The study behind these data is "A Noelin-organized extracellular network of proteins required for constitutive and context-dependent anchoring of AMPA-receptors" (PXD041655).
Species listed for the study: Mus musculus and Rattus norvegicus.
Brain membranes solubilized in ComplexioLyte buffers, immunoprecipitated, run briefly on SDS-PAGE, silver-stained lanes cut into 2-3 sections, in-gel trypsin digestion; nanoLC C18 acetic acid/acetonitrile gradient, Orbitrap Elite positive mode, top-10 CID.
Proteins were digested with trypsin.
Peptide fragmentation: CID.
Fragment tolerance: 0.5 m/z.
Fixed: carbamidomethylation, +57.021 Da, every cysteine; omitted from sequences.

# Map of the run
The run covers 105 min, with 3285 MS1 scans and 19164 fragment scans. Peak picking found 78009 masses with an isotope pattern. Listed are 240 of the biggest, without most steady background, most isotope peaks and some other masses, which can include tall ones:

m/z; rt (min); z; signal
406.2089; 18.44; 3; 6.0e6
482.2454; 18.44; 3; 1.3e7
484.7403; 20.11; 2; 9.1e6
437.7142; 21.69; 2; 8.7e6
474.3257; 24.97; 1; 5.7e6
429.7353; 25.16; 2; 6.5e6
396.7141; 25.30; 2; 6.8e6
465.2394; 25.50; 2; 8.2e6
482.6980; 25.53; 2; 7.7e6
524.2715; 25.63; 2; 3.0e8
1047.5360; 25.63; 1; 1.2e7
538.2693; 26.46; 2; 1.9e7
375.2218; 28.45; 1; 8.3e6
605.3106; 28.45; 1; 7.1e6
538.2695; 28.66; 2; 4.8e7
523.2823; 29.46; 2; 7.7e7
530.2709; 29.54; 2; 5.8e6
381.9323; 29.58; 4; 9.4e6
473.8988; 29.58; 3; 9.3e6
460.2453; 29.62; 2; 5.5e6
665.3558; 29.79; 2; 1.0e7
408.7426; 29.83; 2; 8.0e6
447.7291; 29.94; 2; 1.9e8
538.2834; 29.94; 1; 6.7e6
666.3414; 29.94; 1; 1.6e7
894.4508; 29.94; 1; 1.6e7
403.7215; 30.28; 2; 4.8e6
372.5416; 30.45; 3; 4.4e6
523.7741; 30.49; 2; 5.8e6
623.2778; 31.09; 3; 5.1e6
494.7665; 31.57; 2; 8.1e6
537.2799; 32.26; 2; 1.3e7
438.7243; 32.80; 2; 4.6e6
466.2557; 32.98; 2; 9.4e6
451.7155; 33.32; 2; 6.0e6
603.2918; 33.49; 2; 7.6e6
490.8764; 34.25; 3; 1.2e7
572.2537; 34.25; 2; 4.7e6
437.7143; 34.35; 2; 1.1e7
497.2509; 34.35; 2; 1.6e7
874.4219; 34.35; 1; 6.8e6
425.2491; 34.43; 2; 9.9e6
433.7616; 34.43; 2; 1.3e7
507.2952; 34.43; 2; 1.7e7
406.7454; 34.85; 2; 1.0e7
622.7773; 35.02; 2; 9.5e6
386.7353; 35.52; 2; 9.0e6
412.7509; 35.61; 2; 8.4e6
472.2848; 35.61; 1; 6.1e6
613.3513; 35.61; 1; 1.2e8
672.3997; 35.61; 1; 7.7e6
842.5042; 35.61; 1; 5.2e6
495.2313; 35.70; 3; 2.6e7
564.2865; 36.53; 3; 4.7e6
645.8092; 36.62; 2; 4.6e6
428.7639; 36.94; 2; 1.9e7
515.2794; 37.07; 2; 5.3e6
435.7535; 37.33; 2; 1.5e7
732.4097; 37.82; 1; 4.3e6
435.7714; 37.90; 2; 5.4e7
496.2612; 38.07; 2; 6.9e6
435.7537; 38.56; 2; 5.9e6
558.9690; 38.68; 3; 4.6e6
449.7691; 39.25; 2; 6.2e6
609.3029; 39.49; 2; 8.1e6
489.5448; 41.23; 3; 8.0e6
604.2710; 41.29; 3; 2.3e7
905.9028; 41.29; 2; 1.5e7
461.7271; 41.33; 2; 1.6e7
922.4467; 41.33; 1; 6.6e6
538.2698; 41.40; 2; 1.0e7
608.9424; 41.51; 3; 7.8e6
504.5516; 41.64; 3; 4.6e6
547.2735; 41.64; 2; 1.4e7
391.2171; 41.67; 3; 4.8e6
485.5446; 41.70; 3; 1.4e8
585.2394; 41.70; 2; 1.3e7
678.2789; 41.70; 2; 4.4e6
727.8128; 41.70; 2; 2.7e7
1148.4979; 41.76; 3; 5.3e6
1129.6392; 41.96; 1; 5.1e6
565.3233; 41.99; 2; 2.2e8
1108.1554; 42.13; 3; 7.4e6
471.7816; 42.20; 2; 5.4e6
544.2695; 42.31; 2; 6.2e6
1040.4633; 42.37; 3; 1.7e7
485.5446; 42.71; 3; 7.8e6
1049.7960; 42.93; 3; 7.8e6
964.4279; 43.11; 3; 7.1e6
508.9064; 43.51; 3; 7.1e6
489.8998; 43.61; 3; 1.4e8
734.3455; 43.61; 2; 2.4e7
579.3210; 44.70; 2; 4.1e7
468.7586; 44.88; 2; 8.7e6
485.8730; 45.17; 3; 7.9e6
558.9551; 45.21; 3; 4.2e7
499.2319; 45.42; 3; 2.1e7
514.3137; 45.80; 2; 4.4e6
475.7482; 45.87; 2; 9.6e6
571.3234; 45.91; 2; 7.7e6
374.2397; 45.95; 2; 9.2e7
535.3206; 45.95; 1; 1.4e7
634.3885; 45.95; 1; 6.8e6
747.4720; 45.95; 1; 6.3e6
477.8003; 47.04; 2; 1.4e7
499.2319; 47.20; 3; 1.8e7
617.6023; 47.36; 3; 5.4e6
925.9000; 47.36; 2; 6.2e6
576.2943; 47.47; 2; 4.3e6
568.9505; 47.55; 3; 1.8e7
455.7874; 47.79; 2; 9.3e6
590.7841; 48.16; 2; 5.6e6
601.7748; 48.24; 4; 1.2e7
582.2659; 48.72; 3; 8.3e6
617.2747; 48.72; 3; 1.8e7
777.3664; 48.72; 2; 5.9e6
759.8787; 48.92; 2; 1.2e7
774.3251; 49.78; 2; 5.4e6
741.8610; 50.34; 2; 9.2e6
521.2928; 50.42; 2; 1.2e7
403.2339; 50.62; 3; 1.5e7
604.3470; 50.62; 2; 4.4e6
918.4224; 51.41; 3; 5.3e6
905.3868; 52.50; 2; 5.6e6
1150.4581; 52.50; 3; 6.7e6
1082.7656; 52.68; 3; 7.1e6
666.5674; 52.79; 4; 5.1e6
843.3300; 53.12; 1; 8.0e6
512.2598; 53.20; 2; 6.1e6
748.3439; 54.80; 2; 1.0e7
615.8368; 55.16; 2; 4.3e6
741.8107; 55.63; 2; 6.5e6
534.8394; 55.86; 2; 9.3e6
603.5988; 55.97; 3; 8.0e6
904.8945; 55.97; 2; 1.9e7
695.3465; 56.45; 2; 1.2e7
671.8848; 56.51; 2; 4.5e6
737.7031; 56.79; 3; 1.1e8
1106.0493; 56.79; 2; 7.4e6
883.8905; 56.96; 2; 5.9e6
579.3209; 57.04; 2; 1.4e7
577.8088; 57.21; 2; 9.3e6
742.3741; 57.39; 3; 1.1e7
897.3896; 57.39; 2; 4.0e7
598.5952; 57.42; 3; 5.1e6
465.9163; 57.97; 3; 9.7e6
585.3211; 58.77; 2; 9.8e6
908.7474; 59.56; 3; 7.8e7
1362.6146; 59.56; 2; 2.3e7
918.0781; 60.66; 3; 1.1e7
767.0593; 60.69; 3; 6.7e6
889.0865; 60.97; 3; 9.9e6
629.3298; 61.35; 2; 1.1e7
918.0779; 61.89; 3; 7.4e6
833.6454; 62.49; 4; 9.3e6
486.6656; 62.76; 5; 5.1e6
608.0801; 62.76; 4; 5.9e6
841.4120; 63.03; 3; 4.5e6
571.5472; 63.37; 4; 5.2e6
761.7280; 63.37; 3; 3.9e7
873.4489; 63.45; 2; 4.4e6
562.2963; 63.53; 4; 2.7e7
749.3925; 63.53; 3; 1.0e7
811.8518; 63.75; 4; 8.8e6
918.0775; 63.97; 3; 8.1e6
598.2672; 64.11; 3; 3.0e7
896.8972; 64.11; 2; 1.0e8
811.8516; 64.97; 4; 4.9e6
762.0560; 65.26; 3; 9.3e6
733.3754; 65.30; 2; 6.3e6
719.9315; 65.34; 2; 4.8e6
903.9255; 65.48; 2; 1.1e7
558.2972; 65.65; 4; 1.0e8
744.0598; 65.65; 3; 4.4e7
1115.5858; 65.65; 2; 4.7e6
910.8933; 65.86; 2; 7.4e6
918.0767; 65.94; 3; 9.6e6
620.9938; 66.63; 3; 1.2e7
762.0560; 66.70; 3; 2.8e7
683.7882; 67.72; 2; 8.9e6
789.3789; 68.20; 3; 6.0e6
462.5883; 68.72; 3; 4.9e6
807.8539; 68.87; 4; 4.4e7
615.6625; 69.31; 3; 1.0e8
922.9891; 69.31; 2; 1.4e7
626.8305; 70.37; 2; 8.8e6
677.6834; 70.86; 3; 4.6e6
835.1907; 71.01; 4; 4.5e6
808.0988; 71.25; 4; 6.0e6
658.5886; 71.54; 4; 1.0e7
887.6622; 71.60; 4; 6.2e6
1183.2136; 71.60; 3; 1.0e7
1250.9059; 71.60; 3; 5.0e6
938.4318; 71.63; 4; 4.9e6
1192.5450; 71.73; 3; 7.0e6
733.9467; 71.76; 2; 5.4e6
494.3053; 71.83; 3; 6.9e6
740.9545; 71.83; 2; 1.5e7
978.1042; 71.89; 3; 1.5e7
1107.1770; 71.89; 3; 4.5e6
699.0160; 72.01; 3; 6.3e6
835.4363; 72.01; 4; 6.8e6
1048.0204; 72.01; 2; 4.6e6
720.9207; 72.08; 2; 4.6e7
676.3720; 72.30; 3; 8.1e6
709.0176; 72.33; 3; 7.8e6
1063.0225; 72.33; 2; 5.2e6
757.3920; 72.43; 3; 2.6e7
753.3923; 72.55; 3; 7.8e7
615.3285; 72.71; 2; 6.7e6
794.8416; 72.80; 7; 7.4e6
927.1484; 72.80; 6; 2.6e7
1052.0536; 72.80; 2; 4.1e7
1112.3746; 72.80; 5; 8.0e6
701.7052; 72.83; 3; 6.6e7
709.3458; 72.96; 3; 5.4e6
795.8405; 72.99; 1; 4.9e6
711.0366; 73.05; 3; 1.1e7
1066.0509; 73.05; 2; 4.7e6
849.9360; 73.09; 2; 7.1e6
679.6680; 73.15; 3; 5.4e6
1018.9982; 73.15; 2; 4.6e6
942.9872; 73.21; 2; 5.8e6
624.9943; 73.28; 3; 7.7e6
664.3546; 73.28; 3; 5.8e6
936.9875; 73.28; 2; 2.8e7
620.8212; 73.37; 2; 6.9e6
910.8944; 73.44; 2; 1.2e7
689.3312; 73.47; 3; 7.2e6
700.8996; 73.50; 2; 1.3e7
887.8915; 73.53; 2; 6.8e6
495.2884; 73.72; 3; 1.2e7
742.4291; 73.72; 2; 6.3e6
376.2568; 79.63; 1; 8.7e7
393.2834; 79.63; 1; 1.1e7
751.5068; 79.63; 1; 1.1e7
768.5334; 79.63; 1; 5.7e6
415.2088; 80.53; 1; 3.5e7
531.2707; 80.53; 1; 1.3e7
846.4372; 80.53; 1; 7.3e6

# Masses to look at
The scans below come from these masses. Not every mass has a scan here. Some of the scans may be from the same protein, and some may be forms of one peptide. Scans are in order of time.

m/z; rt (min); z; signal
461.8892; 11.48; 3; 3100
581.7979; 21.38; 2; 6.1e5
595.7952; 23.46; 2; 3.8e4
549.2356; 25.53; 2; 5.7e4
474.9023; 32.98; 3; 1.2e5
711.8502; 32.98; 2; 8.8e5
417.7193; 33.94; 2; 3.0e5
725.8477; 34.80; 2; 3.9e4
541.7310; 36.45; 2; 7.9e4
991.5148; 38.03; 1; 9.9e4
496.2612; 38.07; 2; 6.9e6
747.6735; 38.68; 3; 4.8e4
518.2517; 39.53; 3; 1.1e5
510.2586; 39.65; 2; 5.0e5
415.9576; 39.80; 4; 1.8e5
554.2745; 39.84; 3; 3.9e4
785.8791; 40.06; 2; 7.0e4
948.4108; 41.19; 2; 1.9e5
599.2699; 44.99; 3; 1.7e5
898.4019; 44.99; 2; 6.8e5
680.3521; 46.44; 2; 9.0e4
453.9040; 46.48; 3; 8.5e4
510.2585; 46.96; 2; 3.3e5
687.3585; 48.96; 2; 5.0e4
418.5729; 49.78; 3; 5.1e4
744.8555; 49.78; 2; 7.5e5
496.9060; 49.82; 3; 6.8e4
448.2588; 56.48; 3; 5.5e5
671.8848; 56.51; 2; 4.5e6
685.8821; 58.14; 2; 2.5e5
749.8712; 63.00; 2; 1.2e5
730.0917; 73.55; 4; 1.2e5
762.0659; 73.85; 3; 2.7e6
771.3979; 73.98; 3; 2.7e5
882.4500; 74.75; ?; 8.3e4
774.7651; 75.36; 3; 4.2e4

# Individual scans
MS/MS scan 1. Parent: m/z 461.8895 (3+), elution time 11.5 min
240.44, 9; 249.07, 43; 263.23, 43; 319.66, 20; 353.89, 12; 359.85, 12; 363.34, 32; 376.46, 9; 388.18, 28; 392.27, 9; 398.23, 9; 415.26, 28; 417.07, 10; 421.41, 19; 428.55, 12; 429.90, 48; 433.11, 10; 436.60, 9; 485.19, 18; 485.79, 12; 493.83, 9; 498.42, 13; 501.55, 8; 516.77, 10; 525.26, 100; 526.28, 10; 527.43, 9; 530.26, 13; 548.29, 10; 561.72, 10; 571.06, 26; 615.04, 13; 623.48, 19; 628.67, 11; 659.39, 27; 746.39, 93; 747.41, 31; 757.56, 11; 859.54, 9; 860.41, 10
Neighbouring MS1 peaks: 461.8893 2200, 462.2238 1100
Match: RSGSHLSEDNGPK
Match confidence: firm
Other possibilities: none found
Explained peaks: 263.23 b5++ | 319.66 b6++ | 363.34 b7++ | 388.18 b4 | 398.23 y4-NH3 | 415.26 y4 | 421.41 y8-H2O++ | 485.19 b9++ | 525.26 b5 | 526.28 b5 isotope | 530.26 y5 | 561.72 b11-H2O++ or y11-H2O++ | 571.06 y11++ or b11++ | 659.39 y6 | 746.39 y7 | 747.41 y7 isotope | 859.54 y8

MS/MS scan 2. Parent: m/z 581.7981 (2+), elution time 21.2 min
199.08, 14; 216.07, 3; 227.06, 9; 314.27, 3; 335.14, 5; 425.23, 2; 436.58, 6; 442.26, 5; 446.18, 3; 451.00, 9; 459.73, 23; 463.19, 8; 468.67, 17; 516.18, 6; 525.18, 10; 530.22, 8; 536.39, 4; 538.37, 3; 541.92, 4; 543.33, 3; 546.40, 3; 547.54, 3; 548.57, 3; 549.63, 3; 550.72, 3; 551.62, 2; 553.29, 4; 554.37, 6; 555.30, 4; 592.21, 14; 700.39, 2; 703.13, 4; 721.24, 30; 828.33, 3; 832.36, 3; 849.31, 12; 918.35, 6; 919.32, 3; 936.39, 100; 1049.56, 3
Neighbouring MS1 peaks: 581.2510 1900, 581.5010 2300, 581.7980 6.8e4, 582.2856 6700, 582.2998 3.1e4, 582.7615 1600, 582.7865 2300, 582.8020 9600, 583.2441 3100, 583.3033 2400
Match: LLSQEEQTSK
Match confidence: firm
Other possibilities: none found
Explained peaks: 199.08 a2 | 216.07 y2-H2O | 227.06 b2 | 314.27 b3 | 335.14 y3 | 425.23 b4-NH3 | 442.26 b4 | 446.18 y4-NH3 | 459.73 y8-H2O++ | 463.19 y4 | 468.67 y8++ | 525.18 y9++ | 543.33 a5 | 553.29 b5-H2O | 554.37 b5-NH3 | 592.21 y5 | 700.39 b6 | 721.24 y6 | 828.33 b7 | 832.36 y7-NH3 | 849.31 y7 | 918.35 y8-H2O | 936.39 y8 | 1049.56 y9

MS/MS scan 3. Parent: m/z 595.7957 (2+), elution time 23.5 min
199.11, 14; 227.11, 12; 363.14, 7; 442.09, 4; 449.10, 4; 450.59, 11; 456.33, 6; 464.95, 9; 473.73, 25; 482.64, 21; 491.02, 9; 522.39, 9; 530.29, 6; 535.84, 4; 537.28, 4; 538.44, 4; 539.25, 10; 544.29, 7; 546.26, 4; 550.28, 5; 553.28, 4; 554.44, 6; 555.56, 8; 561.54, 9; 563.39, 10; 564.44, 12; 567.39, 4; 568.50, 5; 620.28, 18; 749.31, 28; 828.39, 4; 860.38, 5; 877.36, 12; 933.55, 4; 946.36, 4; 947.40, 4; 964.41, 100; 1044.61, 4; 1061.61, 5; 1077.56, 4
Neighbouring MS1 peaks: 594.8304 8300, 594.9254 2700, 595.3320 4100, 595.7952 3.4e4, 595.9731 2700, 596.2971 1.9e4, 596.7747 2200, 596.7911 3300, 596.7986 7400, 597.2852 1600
Compared with scan 2, the neutral mass is about 28.00 Da heavier. Shared peaks include scan 2's b2 and b7. Shifted by that mass: that scan's y3 to 363.14, y4 to 491.02, y5 to 620.28, y6 to 749.31, y7 to 877.36.
Match: LLSQEEQTS[Formyl]K
Match confidence: tentative
Other possibilities: LLSQEEQT[Formyl]SK - speculative
Same sequence; the site is what is uncertain.
Explained peaks (best match): 199.11 a2 | 227.11 b2 | 363.14 y3 | 473.73 y8-H2O++ | 482.64 y8++ | 491.02 y4 | 530.29 y9-H2O++ | 539.25 y9++ | 553.28 b5-H2O | 620.28 y5 | 749.31 y6 | 828.39 b7 | 860.38 y7-NH3 | 877.36 y7 | 946.36 y8-H2O | 964.41 y8 | 1044.61 b9 | 1077.56 y9

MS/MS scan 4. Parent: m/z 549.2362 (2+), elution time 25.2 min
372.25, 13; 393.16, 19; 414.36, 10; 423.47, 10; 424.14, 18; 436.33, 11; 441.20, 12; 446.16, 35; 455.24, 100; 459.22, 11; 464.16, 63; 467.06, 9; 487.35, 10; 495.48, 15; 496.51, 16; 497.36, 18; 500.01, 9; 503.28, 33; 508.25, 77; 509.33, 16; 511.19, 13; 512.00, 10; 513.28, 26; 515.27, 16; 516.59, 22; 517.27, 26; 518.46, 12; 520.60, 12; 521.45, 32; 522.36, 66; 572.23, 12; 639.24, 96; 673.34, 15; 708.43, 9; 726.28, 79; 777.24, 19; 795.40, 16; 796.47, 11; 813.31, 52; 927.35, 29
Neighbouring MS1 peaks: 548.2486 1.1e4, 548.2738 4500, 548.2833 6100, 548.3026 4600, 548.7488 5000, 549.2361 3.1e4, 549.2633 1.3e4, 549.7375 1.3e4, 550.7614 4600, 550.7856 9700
Match: GLNSSMDM[Oxidation]AR
Match confidence: firm
Other possibilities: none found
Explained peaks: 372.25 b4 | 393.16 y3 | 441.20 b5-H2O | 459.22 b5 | 464.16 y8++ | 508.25 y4 | 509.33 y4 isotope | 572.23 b6-H2O | 639.24 y5 | 726.28 y6 | 813.31 y7 | 927.35 y8

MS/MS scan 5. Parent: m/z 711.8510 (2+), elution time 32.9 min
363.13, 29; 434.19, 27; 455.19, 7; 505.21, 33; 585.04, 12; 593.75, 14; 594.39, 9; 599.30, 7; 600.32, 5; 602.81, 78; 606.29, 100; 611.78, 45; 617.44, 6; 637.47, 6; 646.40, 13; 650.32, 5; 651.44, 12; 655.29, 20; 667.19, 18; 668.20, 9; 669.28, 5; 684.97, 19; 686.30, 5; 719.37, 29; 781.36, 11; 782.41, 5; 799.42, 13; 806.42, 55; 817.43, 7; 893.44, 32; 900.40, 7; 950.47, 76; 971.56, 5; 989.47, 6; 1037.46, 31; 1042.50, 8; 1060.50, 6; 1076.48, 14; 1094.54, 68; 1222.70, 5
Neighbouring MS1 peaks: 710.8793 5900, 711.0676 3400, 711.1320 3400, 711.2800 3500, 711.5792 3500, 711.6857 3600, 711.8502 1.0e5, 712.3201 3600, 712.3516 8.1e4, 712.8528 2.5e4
Match: LSQGSGSSITAAGMR
Match confidence: firm
Other possibilities: none found
Explained peaks: 363.13 y3 | 434.19 y4 | 455.19 b5-H2O | 505.21 y5 | 599.30 b7-H2O | 602.81 y13-H2O++ | 606.29 y6 | 611.78 y13++ | 617.44 b7 | 646.40 y14-H2O++ | 655.29 y14++ | 686.30 b8-H2O | 719.37 y7 | 799.42 b9-H2O | 806.42 y8 | 817.43 b9 | 893.44 y9 | 900.40 b10-H2O | 950.47 y10 | 971.56 b11-H2O | 989.47 b11 | 1037.46 y11 | 1042.50 b12-H2O | 1060.50 b12 | 1076.48 y12-H2O | 1094.54 y12 | 1222.70 y13

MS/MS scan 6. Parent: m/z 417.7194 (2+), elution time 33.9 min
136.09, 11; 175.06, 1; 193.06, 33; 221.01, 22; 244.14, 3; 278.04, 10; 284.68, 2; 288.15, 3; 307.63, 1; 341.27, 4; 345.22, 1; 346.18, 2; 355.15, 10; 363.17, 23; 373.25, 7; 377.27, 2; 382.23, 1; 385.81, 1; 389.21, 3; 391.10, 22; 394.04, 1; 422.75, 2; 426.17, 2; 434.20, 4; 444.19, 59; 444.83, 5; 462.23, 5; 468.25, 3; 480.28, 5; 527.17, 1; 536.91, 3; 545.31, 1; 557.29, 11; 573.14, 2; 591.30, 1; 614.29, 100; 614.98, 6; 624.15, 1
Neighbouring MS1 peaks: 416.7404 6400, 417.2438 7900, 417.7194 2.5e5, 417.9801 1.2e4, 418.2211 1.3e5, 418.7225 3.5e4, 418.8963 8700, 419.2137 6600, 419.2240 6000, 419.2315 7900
Match: GYGIAT[Formyl]PK
Match confidence: good
Other possibilities: none found
Explained peaks: 136.09 imm. Y | 193.06 a2 | 221.01 b2 | 244.14 y2 | 278.04 b3 | 355.15 y3-H2O | 363.17 a4 | 373.25 y3 | 389.21 y7++ | 391.10 b4 | 434.20 a5 | 444.19 y4 | 462.23 b5 | 557.29 y5 | 573.14 b6-H2O | 614.29 y6

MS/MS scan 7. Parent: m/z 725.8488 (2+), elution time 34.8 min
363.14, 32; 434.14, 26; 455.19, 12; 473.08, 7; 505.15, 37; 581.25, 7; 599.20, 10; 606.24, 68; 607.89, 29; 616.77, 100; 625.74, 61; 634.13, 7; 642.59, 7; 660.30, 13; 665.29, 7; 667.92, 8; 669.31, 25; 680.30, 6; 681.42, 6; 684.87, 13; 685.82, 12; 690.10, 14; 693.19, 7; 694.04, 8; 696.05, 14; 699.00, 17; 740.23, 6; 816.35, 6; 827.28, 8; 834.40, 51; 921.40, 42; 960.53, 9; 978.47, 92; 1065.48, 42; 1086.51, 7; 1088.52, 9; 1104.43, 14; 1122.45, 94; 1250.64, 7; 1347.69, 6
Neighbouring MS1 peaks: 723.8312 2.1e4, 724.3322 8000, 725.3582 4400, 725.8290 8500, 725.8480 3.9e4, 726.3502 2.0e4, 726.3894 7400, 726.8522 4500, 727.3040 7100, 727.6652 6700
Relative to scan 5, this peptide measures about 28.00 Da heavier. Shared peaks include scan 5's y3, y4, y5 and y6. Shifted by that mass: scan 5's b12 to 1088.52, y8 to 834.40, y9 to 921.40, y10 to 978.47, y11 to 1065.48.
Match: LSQGSGSS[Formyl]ITAAGMR
Match confidence: good
Other possibilities: none found
Explained peaks: 363.14 y3 | 434.14 y4 | 455.19 b5-H2O | 473.08 b5 | 505.15 y5 | 599.20 b7-H2O | 606.24 y6 | 616.77 y13-H2O++ | 625.74 y13++ | 660.30 y14-H2O++ | 669.31 y14++ | 816.35 y8-H2O | 827.28 b9-H2O | 834.40 y8 | 921.40 y9 | 978.47 y10 | 1065.48 y11 | 1088.52 b12 | 1104.43 y12-H2O | 1122.45 y12 | 1250.64 y13

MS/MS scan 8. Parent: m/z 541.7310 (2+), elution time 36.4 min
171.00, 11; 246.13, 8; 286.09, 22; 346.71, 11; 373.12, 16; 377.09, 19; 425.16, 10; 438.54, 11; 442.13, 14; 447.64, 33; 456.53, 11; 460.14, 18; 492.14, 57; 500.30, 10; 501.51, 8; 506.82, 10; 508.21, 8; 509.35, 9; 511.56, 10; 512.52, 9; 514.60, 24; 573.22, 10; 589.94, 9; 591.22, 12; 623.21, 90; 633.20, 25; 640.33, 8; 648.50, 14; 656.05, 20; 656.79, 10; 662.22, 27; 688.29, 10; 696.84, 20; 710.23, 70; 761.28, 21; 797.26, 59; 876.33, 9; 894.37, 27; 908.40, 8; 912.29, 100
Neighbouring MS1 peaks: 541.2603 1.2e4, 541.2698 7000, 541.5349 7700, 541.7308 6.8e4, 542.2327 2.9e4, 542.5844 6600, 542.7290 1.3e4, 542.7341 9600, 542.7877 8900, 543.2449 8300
Match: GLN[Deamidated]SSMDMAR
Match confidence: firm
Other possibilities: none found
Explained peaks: 171.00 b2 | 246.13 y2 | 286.09 b3 | 373.12 b4 | 377.09 y3 | 442.13 b5-H2O | 447.64 y8-H2O++ | 460.14 b5 | 492.14 y4 | 573.22 b6-H2O | 591.22 b6 | 623.21 y5 | 688.29 b7-H2O | 710.23 y6 | 797.26 y7 | 908.40 b9 | 912.29 y8

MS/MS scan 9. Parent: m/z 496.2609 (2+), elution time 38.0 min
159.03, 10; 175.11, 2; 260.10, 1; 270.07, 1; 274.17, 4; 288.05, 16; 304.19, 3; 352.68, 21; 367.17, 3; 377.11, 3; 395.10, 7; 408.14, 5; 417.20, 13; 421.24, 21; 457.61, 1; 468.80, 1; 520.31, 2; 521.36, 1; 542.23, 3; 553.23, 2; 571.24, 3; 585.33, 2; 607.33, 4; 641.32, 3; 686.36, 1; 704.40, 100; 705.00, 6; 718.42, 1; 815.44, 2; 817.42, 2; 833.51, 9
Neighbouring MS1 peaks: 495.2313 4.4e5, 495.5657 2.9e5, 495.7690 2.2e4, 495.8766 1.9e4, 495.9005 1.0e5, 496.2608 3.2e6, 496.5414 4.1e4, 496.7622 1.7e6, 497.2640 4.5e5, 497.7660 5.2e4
Match: SAEPSVFVR
Match confidence: firm
Other possibilities: none found
Explained peaks: 159.03 b2 | 175.11 y1 | 260.10 a3 | 270.07 b3-H2O | 274.17 y2 | 288.05 b3 | 304.19 y5++ | 352.68 y6++ | 367.17 b4-H2O | 417.20 y7++ | 421.24 y3 | 520.31 y4 | 553.23 b6-H2O | 571.24 b6 | 607.33 y5 | 686.36 y6-H2O | 704.40 y6 | 718.42 b7 | 815.44 y7-H2O | 817.42 b8 | 833.51 y7

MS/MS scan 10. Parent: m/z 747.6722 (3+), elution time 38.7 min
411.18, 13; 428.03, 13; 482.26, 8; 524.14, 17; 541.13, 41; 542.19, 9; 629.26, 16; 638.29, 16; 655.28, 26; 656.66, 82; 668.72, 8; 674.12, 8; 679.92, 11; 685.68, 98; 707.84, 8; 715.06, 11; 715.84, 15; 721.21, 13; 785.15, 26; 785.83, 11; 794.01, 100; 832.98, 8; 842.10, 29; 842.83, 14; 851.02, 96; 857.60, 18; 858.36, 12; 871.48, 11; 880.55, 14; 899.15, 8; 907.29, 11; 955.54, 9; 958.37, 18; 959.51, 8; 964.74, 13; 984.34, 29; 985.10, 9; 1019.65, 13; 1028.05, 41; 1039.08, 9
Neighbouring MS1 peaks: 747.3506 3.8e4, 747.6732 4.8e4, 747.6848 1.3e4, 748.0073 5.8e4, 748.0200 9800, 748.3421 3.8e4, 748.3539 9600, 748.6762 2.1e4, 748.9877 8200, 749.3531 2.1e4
Match: NAQNINPSS[Formyl]SQNSQNFATYK
Match confidence: speculative
Other possibilities: NAQNINPS[Formyl]SSQNSQNFATYK - speculative; NAQNINPSSS[Formyl]QNSQNFATYK - speculative
Same sequence; the site is what is uncertain.
Explained peaks (best match): 411.18 y3 | 428.03 b4 | 482.26 y4 | 524.14 b5-NH3 | 541.13 b5 | 542.19 b5 isotope | 629.26 y5 | 655.28 b6 | 685.68 b13++ | 794.01 y14++ | 851.02 y15++ | 871.48 y7 or b16-H2O++ | 880.55 b16++ | 955.54 y17-H2O++ | 958.37 y8 | 959.51 y8 isotope | 1028.05 y18++ | 1039.08 b19-H2O++

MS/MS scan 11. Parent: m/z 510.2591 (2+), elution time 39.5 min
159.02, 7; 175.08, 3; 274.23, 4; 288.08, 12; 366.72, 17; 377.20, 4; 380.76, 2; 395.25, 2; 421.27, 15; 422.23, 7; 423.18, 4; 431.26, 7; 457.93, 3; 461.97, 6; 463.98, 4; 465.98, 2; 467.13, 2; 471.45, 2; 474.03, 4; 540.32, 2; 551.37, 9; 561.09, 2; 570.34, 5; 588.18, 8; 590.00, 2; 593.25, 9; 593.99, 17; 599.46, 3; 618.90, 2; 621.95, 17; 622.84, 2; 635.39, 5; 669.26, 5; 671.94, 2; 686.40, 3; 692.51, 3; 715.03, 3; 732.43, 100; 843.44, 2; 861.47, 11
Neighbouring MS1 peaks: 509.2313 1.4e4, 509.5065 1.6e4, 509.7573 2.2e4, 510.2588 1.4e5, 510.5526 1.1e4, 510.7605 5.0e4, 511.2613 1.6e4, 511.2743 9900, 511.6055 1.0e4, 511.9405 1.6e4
Against scan 9, this peptide measures about 28.00 Da heavier. Recurring here: scan 9's b2, b3, y1, y2 and y3. Shifted by that mass, divided by the ion's charge: that scan's y5 to 635.39, y6 to 732.43, y6++ to 366.72, y7 to 861.47, y7++ to 431.26.
Match: SAEPS[Formyl]VFVR
Match confidence: good
Other possibilities: none found
Explained peaks: 159.02 b2 | 175.08 y1 | 274.23 y2 | 288.08 b3 | 366.72 y6++ | 421.27 y3 | 431.26 y7++ | 635.39 y5 | 732.43 y6 | 843.44 y7-H2O | 861.47 y7

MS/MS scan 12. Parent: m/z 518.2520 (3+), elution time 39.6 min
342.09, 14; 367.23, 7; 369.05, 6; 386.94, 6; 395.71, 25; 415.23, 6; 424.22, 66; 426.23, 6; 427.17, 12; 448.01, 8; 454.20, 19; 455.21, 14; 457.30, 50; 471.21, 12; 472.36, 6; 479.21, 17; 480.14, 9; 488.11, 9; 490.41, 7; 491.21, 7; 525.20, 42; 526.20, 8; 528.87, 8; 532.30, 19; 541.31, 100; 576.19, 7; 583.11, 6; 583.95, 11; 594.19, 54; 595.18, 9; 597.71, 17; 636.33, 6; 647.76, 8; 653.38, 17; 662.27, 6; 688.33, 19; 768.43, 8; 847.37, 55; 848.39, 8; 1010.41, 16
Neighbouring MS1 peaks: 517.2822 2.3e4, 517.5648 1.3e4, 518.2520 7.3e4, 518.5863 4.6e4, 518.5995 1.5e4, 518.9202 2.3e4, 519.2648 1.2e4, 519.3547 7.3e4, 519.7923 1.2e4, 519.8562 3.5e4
Match: QTEIAYGT[Dehydrated]LDSGSTK
Match confidence: good
Other possibilities: none found
Explained peaks: 342.09 b3-NH3 | 395.71 y8++ | 424.22 y9++ | 454.20 b4-H2O | 471.21 b9-H2O++ | 479.21 y5 | 525.20 b5-H2O | 528.87 b10-H2O++ | 532.30 y11-H2O++ | 541.31 y11++ | 576.19 y6-H2O | 594.19 y6 | 595.18 y6 isotope | 597.71 y12++ | 653.38 b13++ or y13-H2O++ | 662.27 y13++ | 688.33 b6-H2O | 847.37 y9 | 848.39 y9 isotope | 1010.41 y10

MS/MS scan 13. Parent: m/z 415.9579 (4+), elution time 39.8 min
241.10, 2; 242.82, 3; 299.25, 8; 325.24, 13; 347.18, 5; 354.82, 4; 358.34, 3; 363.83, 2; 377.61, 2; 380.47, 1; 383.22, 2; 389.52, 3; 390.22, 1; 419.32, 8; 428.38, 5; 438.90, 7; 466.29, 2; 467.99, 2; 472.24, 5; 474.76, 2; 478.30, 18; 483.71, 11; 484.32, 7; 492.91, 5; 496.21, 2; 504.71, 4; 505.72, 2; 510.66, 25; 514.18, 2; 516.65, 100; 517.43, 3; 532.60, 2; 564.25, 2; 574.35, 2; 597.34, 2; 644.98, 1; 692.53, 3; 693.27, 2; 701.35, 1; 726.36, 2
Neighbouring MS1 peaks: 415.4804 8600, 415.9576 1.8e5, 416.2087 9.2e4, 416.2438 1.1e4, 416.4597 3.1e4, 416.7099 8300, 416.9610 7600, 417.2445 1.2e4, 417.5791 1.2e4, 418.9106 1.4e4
Match: LDREYEEEIHSLK
Match confidence: firm
Other possibilities: none found
Explained peaks: 347.18 y3 | 428.38 y7++ | 466.29 y4-H2O | 478.30 y11+++ | 483.71 y8-H2O++ | 484.32 y4 | 492.91 y8++ | 496.21 b4-H2O | 510.66 y12-H2O+++ | 514.18 b4 | 516.65 y12+++ | 574.35 y9++

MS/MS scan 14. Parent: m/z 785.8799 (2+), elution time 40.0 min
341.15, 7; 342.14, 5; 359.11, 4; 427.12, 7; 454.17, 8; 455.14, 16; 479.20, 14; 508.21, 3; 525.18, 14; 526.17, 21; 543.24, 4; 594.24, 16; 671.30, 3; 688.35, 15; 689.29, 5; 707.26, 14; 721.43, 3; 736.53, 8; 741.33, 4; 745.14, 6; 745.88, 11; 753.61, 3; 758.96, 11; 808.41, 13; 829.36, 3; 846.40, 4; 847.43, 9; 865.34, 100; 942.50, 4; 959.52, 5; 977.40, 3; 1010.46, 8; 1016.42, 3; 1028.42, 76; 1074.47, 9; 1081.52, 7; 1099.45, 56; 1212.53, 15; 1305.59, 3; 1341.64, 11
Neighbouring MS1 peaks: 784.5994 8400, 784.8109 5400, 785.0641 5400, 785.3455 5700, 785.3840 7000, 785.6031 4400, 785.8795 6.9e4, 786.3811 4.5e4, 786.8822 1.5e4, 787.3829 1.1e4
Compared with scan 12, this peptide measures about 18.01 Da heavier. Shared peaks include scan 12's y5 and y6. Shifted by that mass, divided by the ion's charge: that scan's y9 to 865.34, y10 to 1028.42, y13++ to 671.30.
Match: QTEIAYGTLDSGSTK
Match confidence: firm
Other possibilities: none found
Explained peaks: 341.15 b3-H2O | 359.11 b3 | 454.17 b4-H2O | 455.14 b4-NH3 | 479.20 y5 | 525.18 b5-H2O | 526.17 b5-NH3 | 543.24 b5 | 594.24 y6 | 671.30 y13++ | 688.35 b6-H2O | 707.26 y7 | 808.41 y8 | 846.40 b8-H2O | 847.43 y9-H2O or b8-NH3 | 865.34 y9 | 959.52 b9-H2O | 977.40 b9 | 1010.46 y10-H2O | 1028.42 y10 | 1074.47 b10-H2O | 1081.52 y11-H2O | 1099.45 y11 | 1212.53 y12 | 1305.59 b13-H2O | 1341.64 y13

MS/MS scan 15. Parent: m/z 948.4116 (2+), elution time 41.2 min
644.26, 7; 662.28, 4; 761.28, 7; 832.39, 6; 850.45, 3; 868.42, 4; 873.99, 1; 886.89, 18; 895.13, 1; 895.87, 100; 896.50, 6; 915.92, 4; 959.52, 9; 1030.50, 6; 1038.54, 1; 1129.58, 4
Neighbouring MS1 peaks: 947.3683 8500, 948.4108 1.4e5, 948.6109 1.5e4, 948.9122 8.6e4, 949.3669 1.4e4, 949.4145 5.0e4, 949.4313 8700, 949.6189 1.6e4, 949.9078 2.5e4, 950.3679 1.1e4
Match: none found

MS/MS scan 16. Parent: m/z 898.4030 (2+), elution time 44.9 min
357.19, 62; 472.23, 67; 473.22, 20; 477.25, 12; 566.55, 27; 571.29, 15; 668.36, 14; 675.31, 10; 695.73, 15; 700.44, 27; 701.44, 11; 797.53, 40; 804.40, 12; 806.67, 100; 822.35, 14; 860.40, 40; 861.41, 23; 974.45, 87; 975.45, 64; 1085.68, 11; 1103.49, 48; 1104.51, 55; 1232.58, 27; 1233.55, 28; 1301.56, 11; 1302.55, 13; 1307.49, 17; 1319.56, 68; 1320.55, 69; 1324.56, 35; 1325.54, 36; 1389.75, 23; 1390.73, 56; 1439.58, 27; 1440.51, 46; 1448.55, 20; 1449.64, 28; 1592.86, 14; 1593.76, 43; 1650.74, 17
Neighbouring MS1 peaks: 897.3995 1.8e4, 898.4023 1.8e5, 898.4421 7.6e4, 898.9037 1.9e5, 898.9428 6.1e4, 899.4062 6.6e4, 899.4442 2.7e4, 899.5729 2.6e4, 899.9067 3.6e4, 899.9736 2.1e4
Match: ALYESEENCEVDPIK
Match confidence: firm
Other possibilities: none found
Explained peaks: 357.19 y3 | 472.23 y4 | 473.22 y4 isotope | 477.25 b4 | 571.29 y5 | 675.31 b6-H2O | 700.44 y6 | 701.44 y6 isotope | 804.40 b7-H2O | 806.67 y13++ | 822.35 b7 | 860.40 y7 | 861.41 y7 isotope | 974.45 y8 | 975.45 y8 isotope | 1103.49 y9 | 1232.58 y10 | 1301.56 y11-H2O | 1302.55 y11-NH3 | 1307.49 b11-NH3 | 1319.56 y11 | 1320.55 y11 isotope | 1324.56 b11 | 1325.54 b11 isotope | 1439.58 b12 | 1448.55 y12

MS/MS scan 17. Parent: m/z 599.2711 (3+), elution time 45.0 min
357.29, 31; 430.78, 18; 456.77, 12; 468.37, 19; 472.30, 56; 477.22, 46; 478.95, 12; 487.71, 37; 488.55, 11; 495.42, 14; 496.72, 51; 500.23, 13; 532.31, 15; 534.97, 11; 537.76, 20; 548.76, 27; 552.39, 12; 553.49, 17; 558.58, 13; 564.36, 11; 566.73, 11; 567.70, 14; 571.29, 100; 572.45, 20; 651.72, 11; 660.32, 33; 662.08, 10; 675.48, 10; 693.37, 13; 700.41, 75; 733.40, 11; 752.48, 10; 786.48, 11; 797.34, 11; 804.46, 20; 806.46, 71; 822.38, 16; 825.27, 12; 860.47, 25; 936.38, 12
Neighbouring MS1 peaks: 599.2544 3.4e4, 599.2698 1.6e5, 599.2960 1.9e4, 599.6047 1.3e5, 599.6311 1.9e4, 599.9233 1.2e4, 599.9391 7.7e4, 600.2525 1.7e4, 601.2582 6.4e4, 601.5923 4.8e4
Same neutral mass as scan 16, in a different charge state and at about the same time. The peaks in common include scan 16's b4, b7, y3, y4, y5, y6, y7 and y13++.
Match: ALYESEENCEVDPIK
Match confidence: firm
Other possibilities: none found
Explained peaks: 357.29 y3 | 430.78 y7++ | 472.30 y4 | 477.22 b4 | 478.95 y8-H2O++ | 487.71 y8++ | 548.76 b9++ | 552.39 y9++ | 564.36 b5 | 571.29 y5 | 572.45 y5 isotope | 660.32 y11++ | 693.37 b6 | 700.41 y6 | 806.46 y13++ | 822.38 b7 | 860.47 y7 | 936.38 b8

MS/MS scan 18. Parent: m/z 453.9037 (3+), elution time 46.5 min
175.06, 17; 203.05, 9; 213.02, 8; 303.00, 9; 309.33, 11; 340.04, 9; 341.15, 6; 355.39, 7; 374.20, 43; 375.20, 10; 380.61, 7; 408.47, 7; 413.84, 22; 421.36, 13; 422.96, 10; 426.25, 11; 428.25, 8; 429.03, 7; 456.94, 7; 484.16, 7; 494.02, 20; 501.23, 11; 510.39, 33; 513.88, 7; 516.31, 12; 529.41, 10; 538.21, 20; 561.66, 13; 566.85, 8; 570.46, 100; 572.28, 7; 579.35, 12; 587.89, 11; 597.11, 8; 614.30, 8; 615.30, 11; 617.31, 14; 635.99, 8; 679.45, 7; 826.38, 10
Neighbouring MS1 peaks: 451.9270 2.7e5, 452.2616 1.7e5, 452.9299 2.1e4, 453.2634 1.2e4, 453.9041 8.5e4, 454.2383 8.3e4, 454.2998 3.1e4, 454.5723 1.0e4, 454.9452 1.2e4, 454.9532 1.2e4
Match: AMNLALETAAAQR
Match confidence: firm
Other possibilities: none found
Explained peaks: 175.06 y1 | 203.05 b2 | 309.33 y6++ | 374.20 y3 | 375.20 y3 isotope | 413.84 b8-H2O++ | 421.36 y8-H2O++ | 422.96 b8++ | 428.25 y4-NH3 | 484.16 b5-NH3 | 494.02 b10++ | 501.23 b5 | 516.31 y5 | 529.41 b11++ | 570.46 y11-H2O++ | 579.35 y11++ | 614.30 b6 | 617.31 y6 | 635.99 y12-H2O++ | 826.38 b8-H2O

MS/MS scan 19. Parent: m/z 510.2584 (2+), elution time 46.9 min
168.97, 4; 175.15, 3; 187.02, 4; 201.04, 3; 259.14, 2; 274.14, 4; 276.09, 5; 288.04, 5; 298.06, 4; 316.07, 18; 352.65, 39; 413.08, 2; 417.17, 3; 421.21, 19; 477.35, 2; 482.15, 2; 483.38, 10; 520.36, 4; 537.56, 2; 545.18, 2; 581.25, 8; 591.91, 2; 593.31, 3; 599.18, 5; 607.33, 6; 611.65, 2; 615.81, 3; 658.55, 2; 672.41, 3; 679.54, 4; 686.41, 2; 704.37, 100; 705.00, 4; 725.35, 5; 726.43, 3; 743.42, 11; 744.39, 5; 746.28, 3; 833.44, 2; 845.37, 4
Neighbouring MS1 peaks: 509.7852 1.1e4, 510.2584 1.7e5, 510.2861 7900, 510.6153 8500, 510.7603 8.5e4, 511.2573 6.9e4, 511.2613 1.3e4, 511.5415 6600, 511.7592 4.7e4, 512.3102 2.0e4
The same precursor as scan 11, but 7 min later. A modification may sit on another residue here, which would move the fragments between the two sites. Recurring here: scan 11's y1, y2 and y3.
Match: [Formyl]-SAEPSVFVR
Match confidence: tentative
Other possibilities: S[Formyl]AEPSVFVR - speculative
Same sequence; the site is what is uncertain.
Explained peaks (best match): 168.97 b2-H2O | 175.15 y1 | 187.02 b2 | 274.14 y2 | 288.04 a3 | 298.06 b3-H2O | 316.07 b3 | 352.65 y6++ | 413.08 b4 | 417.17 y7++ | 421.21 y3 | 482.15 b5-H2O | 520.36 y4 | 581.25 b6-H2O | 599.18 b6 | 607.33 y5 | 686.41 y6-H2O | 704.37 y6 | 746.28 b7 | 833.44 y7 | 845.37 b8

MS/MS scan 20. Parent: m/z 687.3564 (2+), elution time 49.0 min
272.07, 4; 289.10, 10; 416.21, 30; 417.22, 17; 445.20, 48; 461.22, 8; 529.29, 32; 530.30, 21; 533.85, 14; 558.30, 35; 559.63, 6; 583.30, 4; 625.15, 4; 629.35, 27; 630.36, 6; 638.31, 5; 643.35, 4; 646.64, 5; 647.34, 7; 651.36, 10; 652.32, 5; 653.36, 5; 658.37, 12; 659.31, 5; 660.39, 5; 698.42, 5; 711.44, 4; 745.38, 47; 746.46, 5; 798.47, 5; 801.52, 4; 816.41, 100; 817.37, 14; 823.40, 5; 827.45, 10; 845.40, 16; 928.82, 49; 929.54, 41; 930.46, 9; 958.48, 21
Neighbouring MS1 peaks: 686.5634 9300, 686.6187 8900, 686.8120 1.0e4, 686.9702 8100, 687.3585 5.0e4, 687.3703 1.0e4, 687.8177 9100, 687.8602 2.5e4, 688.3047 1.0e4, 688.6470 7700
Match: [Gln->pyro-Glu]-QPVHLASELPSGR
Match confidence: firm
Other possibilities: none found
Explained peaks: 416.21 y4 | 445.20 b4 | 529.29 y5 | 533.85 y10++ | 558.30 b5 | 583.30 y11++ | 629.35 b6 | 630.36 b6 isotope | 658.37 y6 | 659.31 y6 isotope | 698.42 b7-H2O | 745.38 y7 | 746.46 y7 isotope | 798.47 y8-H2O | 816.41 y8 | 817.37 y8 isotope | 827.45 b8-H2O | 845.40 b8 | 929.54 y9 | 930.46 y9 isotope | 958.48 b9

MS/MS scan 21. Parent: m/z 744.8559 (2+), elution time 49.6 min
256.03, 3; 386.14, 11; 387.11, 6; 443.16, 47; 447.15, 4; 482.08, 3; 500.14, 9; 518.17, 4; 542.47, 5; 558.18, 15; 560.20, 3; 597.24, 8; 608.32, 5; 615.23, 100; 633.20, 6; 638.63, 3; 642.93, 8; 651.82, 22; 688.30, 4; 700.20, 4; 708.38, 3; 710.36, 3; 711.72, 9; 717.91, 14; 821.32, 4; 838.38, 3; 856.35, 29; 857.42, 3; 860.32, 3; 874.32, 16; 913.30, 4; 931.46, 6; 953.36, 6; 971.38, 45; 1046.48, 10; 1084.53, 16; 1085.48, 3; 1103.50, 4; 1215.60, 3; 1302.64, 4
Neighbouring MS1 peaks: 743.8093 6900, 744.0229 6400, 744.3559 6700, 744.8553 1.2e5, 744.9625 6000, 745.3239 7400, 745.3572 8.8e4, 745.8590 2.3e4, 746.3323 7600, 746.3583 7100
Match: SVSMLDLQGDGPGGR
Match confidence: firm
Other possibilities: none found
Explained peaks: 256.03 b3-H2O | 386.14 y4 | 443.16 y5 | 500.14 b5-H2O | 518.17 b5 | 558.18 y6 | 597.24 y7-H2O | 608.32 y12++ | 615.23 y7 | 633.20 b6 | 642.93 y13-H2O++ | 651.82 y13++ | 838.38 y9-H2O | 856.35 y9 | 874.32 b8 | 913.30 b9-H2O | 931.46 b9 | 953.36 y10-H2O | 971.38 y10 | 1046.48 b10 | 1084.53 y11 | 1103.50 b11 | 1215.60 y12 | 1302.64 y13

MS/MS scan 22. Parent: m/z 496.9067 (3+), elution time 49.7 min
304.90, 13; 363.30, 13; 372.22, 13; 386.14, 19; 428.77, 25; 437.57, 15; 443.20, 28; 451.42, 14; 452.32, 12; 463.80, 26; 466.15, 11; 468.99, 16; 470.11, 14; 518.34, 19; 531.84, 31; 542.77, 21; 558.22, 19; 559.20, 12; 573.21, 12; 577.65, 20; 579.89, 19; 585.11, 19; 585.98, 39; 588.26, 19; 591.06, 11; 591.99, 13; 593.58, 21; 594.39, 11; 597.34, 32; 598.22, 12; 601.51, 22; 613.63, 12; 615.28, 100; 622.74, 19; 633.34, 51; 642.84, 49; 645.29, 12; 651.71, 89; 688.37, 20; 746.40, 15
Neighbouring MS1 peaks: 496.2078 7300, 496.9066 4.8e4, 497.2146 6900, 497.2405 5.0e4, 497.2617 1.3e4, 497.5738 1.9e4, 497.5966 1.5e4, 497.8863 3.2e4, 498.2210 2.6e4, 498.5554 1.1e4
The same neutral mass as scan 21, at another charge and at about the same time. Shared peaks include scan 21's b5, b6, y4, y5, y6, y7 and y13++.
Match: SVSMLDLQGDGPGGR
Match confidence: firm
Other possibilities: none found
Explained peaks: 372.22 y8++ | 386.14 y4 | 428.77 y9++ or b8-H2O++ | 443.20 y5 | 466.15 b9++ | 518.34 b5 | 542.77 y11++ | 558.22 y6 | 615.28 y7 | 633.34 b6 | 651.71 y13++ | 746.40 b7

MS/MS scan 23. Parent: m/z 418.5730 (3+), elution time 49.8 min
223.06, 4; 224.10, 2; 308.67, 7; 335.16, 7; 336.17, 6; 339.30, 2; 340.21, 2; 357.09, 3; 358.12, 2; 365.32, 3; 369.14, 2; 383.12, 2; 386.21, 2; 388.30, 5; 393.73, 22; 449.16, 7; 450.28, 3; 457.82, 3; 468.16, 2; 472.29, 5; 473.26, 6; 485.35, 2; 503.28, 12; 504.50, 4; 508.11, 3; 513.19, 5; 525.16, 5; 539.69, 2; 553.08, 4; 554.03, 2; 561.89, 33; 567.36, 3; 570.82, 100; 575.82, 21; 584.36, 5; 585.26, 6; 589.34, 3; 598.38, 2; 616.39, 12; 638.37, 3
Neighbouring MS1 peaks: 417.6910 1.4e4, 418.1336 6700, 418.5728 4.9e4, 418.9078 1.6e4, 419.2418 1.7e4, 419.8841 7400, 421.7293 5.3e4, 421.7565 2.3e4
Match: LNEQ[Ammonia-loss]GLLDKLK
Match confidence: tentative
Other possibilities: LN[Ammonia-loss]EQGLLDKLK - speculative
Same sequence; the site is what is uncertain.
Explained peaks (best match): 308.67 y5++ | 357.09 b3 | 365.32 y6++ | 388.30 y3 | 393.73 y7++ | 468.16 b4 | 503.28 y4 | 525.16 b5 | 561.89 y10-H2O++ | 570.82 y10++ | 616.39 y5 | 638.37 b6

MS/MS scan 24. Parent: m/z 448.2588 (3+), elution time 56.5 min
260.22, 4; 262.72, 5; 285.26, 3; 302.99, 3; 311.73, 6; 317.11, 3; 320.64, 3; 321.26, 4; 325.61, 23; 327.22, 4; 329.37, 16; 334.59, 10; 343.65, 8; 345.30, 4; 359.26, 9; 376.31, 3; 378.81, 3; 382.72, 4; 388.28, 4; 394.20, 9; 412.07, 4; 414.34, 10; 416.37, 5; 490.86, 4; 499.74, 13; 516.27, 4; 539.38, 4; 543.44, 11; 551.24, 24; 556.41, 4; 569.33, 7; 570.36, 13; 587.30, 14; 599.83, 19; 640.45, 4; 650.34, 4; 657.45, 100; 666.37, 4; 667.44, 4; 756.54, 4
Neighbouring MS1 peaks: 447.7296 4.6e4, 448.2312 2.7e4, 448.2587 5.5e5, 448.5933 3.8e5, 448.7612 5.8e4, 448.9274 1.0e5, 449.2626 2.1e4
Match: GSSLGNAVNLAVLK
Match confidence: firm
Other possibilities: none found
Explained peaks: 260.22 y2 | 327.22 b4-H2O | 329.37 y6++ | 345.30 b4 | 359.26 y3 | 378.81 y7++ | 414.34 y8++ | 499.74 y10++ | 516.27 b6 | 543.44 y5 | 556.41 y11++ | 569.33 b7-H2O | 587.30 b7 | 599.83 y12++ | 640.45 y6-NH3 | 657.45 y6 | 756.54 y7

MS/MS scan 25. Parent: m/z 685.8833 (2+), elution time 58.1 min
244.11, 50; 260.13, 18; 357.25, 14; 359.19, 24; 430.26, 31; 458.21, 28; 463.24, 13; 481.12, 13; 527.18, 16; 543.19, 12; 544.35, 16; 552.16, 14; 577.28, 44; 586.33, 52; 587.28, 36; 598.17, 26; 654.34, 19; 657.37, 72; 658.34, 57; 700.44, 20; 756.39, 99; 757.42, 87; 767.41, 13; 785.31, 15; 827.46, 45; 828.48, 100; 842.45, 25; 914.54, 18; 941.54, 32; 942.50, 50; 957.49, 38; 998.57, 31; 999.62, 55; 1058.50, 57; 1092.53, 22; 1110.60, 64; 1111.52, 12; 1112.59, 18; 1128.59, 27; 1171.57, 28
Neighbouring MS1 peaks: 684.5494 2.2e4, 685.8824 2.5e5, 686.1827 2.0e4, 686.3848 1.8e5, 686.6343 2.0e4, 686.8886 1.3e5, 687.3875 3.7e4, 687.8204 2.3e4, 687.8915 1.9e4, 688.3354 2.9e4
Match: GS[Formyl]SLGNAVNLAVLK
Match confidence: tentative
Other possibilities: GSS[Formyl]LGNAVNLAVLK - speculative
Same sequence; the site is what is uncertain.
Explained peaks (best match): 260.13 y2 or b3 | 359.19 y3 | 430.26 y4 | 527.18 b6-NH3 | 544.35 b6 | 598.17 b7-NH3 | 657.37 y6 | 756.39 y7 | 827.46 y8 | 828.48 b9 | 941.54 y9 | 998.57 y10

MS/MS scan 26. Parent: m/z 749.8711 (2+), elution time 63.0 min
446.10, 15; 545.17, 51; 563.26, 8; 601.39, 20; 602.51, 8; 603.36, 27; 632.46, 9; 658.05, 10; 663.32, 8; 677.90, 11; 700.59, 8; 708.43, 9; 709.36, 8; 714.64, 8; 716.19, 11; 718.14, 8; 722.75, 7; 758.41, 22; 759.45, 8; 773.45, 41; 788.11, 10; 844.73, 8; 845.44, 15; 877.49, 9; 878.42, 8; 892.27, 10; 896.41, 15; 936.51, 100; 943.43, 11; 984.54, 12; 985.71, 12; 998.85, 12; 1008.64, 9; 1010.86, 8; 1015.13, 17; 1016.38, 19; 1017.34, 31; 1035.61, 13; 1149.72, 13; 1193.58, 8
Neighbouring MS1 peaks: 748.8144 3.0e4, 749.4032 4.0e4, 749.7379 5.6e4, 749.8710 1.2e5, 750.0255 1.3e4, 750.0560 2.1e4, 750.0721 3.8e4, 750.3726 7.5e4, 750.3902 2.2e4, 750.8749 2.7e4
Match: EGYNVYGIES[Formyl]VKI
Match confidence: fair
Other possibilities: none found
Explained peaks: 446.10 b4-H2O | 545.17 b5-H2O | 563.26 b5 | 603.36 y5 | 773.45 y7 | 896.41 b8 | 936.51 y8 | 1035.61 y9 | 1149.72 y10

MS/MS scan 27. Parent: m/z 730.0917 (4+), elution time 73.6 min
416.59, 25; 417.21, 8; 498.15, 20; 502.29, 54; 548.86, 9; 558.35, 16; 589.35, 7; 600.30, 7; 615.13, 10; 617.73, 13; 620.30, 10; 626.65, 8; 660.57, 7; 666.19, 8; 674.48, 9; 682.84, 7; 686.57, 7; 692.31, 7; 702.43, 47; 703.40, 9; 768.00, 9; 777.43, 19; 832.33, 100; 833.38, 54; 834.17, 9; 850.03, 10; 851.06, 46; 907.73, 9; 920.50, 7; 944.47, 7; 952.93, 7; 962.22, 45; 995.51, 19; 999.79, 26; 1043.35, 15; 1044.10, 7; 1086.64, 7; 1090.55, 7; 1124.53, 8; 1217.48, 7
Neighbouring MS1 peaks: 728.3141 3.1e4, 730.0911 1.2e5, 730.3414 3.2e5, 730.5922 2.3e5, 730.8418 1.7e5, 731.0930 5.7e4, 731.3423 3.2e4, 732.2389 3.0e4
Match: FLCPAIMSPSLFGLMQEYPDEQTSR
Match confidence: firm
Other possibilities: none found
Explained peaks: 498.15 y8++ | 589.35 b5 | 620.30 y5 | 682.84 b12++ | 692.31 y11++ | 702.43 b6 or b13-H2O++ | 768.00 b14++ | 777.43 y13++ | 832.33 y7 | 851.06 y14++ | 907.73 y15++ | 920.50 b8 | 952.93 b17-H2O++ | 962.22 b17++ | 995.51 y8 | 999.79 y17++ | 1043.35 b18++ or y18++ | 1086.64 b10-H2O | 1124.53 y9 | 1217.48 b11

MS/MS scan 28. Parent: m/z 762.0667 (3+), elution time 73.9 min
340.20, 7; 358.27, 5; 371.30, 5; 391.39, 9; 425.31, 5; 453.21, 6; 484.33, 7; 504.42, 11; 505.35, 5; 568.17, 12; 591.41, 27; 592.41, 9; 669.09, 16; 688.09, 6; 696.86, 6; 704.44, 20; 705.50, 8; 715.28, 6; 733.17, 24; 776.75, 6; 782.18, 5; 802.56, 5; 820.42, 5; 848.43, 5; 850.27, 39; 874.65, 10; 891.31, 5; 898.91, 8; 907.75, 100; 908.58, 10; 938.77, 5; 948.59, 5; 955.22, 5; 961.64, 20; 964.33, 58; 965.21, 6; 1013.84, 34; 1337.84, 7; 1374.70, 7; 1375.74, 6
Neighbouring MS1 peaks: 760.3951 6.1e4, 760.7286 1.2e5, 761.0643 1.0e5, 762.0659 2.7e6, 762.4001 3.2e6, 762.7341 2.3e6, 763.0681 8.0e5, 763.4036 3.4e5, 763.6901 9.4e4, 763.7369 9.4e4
Match: EEVIDFSKPFMSLGISIMIK
Match confidence: firm
Other possibilities: none found
Explained peaks: 340.20 b3-H2O | 358.27 b3 | 391.39 y3 | 453.21 b4-H2O | 504.42 y4 | 505.35 y4 isotope | 568.17 b5-H2O | 591.41 y5 | 592.41 y5 isotope | 669.09 y12++ | 696.86 b12-H2O++ | 704.44 y6 | 705.50 y6 isotope | 733.17 y13++ | 776.75 y14++ | 820.42 b7 | 850.27 y15++ | 874.65 y8 | 898.91 y16-H2O++ or y16-NH3++ | 907.75 y16++ | 948.59 b8 | 955.22 y17-H2O++ | 961.64 y9 | 964.33 y17++ | 1013.84 y18++

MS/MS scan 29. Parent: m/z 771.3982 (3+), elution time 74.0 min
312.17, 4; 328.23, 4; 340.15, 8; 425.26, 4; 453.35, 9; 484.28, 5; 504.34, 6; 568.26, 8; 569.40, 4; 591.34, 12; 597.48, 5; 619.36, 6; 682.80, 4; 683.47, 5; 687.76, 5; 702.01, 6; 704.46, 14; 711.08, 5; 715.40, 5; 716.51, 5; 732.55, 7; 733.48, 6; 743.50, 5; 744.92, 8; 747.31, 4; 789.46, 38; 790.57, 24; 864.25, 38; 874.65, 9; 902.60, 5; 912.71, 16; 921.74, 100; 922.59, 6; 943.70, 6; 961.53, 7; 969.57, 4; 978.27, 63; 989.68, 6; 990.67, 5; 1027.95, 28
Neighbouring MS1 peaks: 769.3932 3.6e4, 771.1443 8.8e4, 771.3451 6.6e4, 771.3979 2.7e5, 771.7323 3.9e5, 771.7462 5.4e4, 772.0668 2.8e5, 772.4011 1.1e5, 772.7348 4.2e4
Match: EEVIDFSKPFMSLGIS[Formyl]IMIK
Match confidence: tentative
Other possibilities: EEVIDFSKPFMS[Formyl]LGISIMIK - speculative
Same sequence; the site is what is uncertain.
Explained peaks (best match): 340.15 b3-H2O | 453.35 b4-H2O | 504.34 y4 | 568.26 b5-H2O | 619.36 y5 | 732.55 y6 | 789.46 y7 | 864.25 y15++ | 902.60 y8 | 912.71 y16-H2O++ | 921.74 y16++ | 961.53 b17++ | 978.27 y17++ | 989.68 y9 | 1027.95 y18++

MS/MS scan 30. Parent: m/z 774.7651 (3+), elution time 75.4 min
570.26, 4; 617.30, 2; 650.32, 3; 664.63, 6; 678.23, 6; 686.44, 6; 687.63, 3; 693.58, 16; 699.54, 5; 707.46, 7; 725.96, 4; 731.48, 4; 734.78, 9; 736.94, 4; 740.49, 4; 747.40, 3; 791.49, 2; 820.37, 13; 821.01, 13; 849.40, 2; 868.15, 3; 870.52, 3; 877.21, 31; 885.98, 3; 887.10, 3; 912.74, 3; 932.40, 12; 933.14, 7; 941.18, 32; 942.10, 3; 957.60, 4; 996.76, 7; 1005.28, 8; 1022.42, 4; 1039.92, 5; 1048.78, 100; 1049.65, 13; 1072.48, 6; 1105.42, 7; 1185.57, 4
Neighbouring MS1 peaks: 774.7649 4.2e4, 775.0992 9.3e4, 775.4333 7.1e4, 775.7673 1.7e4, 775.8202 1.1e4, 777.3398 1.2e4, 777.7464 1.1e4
Match: LLSQQLLLDIIDSLASHISDK
Match confidence: firm
Other possibilities: none found
Explained peaks: 570.26 b5 | 686.44 y6 | 687.63 y6 isotope | 693.58 y19-H2O+++ | 707.46 y13++ | 820.37 y15++ | 870.52 y8 | 877.21 y16++ | 932.40 y17-H2O++ or y17-NH3++ | 941.18 y17++ | 957.60 y9 | 1005.28 y18++ | 1048.78 y19++ | 1072.48 y10 | 1185.57 y11

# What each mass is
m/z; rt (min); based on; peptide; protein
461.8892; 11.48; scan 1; RSGSHLSEDNGPK; Dlgap4 (or a close relative)
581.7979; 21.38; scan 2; LLSQEEQTSK; Syngap1
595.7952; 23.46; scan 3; LLSQEEQTS[Formyl]K (site uncertain); Syngap1
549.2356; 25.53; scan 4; GLNSSMDM[Oxidation]AR; Syngap1
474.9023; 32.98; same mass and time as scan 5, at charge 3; LSQGSGSSITAAGMR; Syngap1
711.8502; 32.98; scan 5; LSQGSGSSITAAGMR; Syngap1
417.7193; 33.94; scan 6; GYGIAT[Formyl]PK; Gria2 (or a close relative)
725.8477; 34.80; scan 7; LSQGSGSS[Formyl]ITAAGMR; Syngap1
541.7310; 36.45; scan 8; GLN[Deamidated]SSMDMAR; Syngap1
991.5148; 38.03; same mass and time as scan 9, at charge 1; SAEPSVFVR; Gria2 (or a close relative)
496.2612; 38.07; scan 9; SAEPSVFVR; Gria2 (or a close relative)
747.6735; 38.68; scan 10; NAQNINPSS[Formyl]SQNSQNFATYK (site uncertain); Gria2
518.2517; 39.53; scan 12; QTEIAYGT[Dehydrated]LDSGSTK; Gria2 (or a close relative)
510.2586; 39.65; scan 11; SAEPS[Formyl]VFVR; Gria2 (or a close relative)
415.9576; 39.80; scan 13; LDREYEEEIHSLK; a variant or close relative of Syngap1
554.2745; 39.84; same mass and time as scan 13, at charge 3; LDREYEEEIHSLK; a variant or close relative of Syngap1
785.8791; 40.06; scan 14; QTEIAYGTLDSGSTK; Gria2 (or a close relative)
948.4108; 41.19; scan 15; unlabelled; -
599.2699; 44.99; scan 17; ALYESEENCEVDPIK; Syngap1
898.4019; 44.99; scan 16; ALYESEENCEVDPIK; Syngap1
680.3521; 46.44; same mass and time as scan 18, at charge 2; AMNLALETAAAQR; Dlgap2
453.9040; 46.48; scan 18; AMNLALETAAAQR; Dlgap2
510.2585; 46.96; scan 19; [Formyl]-SAEPSVFVR (site uncertain); Gria2 (or a close relative)
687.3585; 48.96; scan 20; [Gln->pyro-Glu]-QPVHLASELPSGR; Lztr1
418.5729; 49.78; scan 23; LNEQ[Ammonia-loss]GLLDKLK (uncertain); Gria2 (or a close relative), if the peptide is right
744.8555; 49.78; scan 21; SVSMLDLQGDGPGGR; Syngap1
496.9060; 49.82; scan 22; SVSMLDLQGDGPGGR; Syngap1
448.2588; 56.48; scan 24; GSSLGNAVNLAVLK; Gria2 (or a close relative)
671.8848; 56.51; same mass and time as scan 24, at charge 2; GSSLGNAVNLAVLK; Gria2 (or a close relative)
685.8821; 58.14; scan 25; GS[Formyl]SLGNAVNLAVLK (only a guess); Gria2 (or a close relative), if the peptide is right
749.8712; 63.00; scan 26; EGYNVYGIES[Formyl]VKI (uncertain); Gria2, if the peptide is right
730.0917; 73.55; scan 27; FLCPAIMSPSLFGLMQEYPDEQTSR; Syngap1
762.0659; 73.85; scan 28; EEVIDFSKPFMSLGISIMIK; Gria2 (or a close relative)
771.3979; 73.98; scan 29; EEVIDFSKPFMSLGIS[Formyl]IMIK (only a guess); Gria2 (or a close relative), if the peptide is right
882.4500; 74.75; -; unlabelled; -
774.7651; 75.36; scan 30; LLSQQLLLDIIDSLASHISDK; Lztr1

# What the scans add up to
- Scans 2, 3, 4, 5, 7, 8, 13, 16, 17, 21, 22 and 27: 7 peptides of Ras/Rap GTPase-activating protein SynGAP (Syngap1, F6SEU4) or of its close relatives.
- Scans 6, 9, 10, 11, 12, 14, 19, 24 and 28: 6 peptides of Glutamate receptor 2 (Gria2, P23819). These scans cover residues 507-526, 663-677, 697-705, 752-773 and 851-870 of its 883 residues. 5 of the peptides could also come from a close relative. Scans 23, 25, 26 and 29 may belong here too.
- Scans 20 and 30: 2 peptides of Leucine-zipper-like transcriptional regulator 1 (Lztr1, Q9CQ33). These scans cover residues 373-385 and 808-828 of its 837 residues.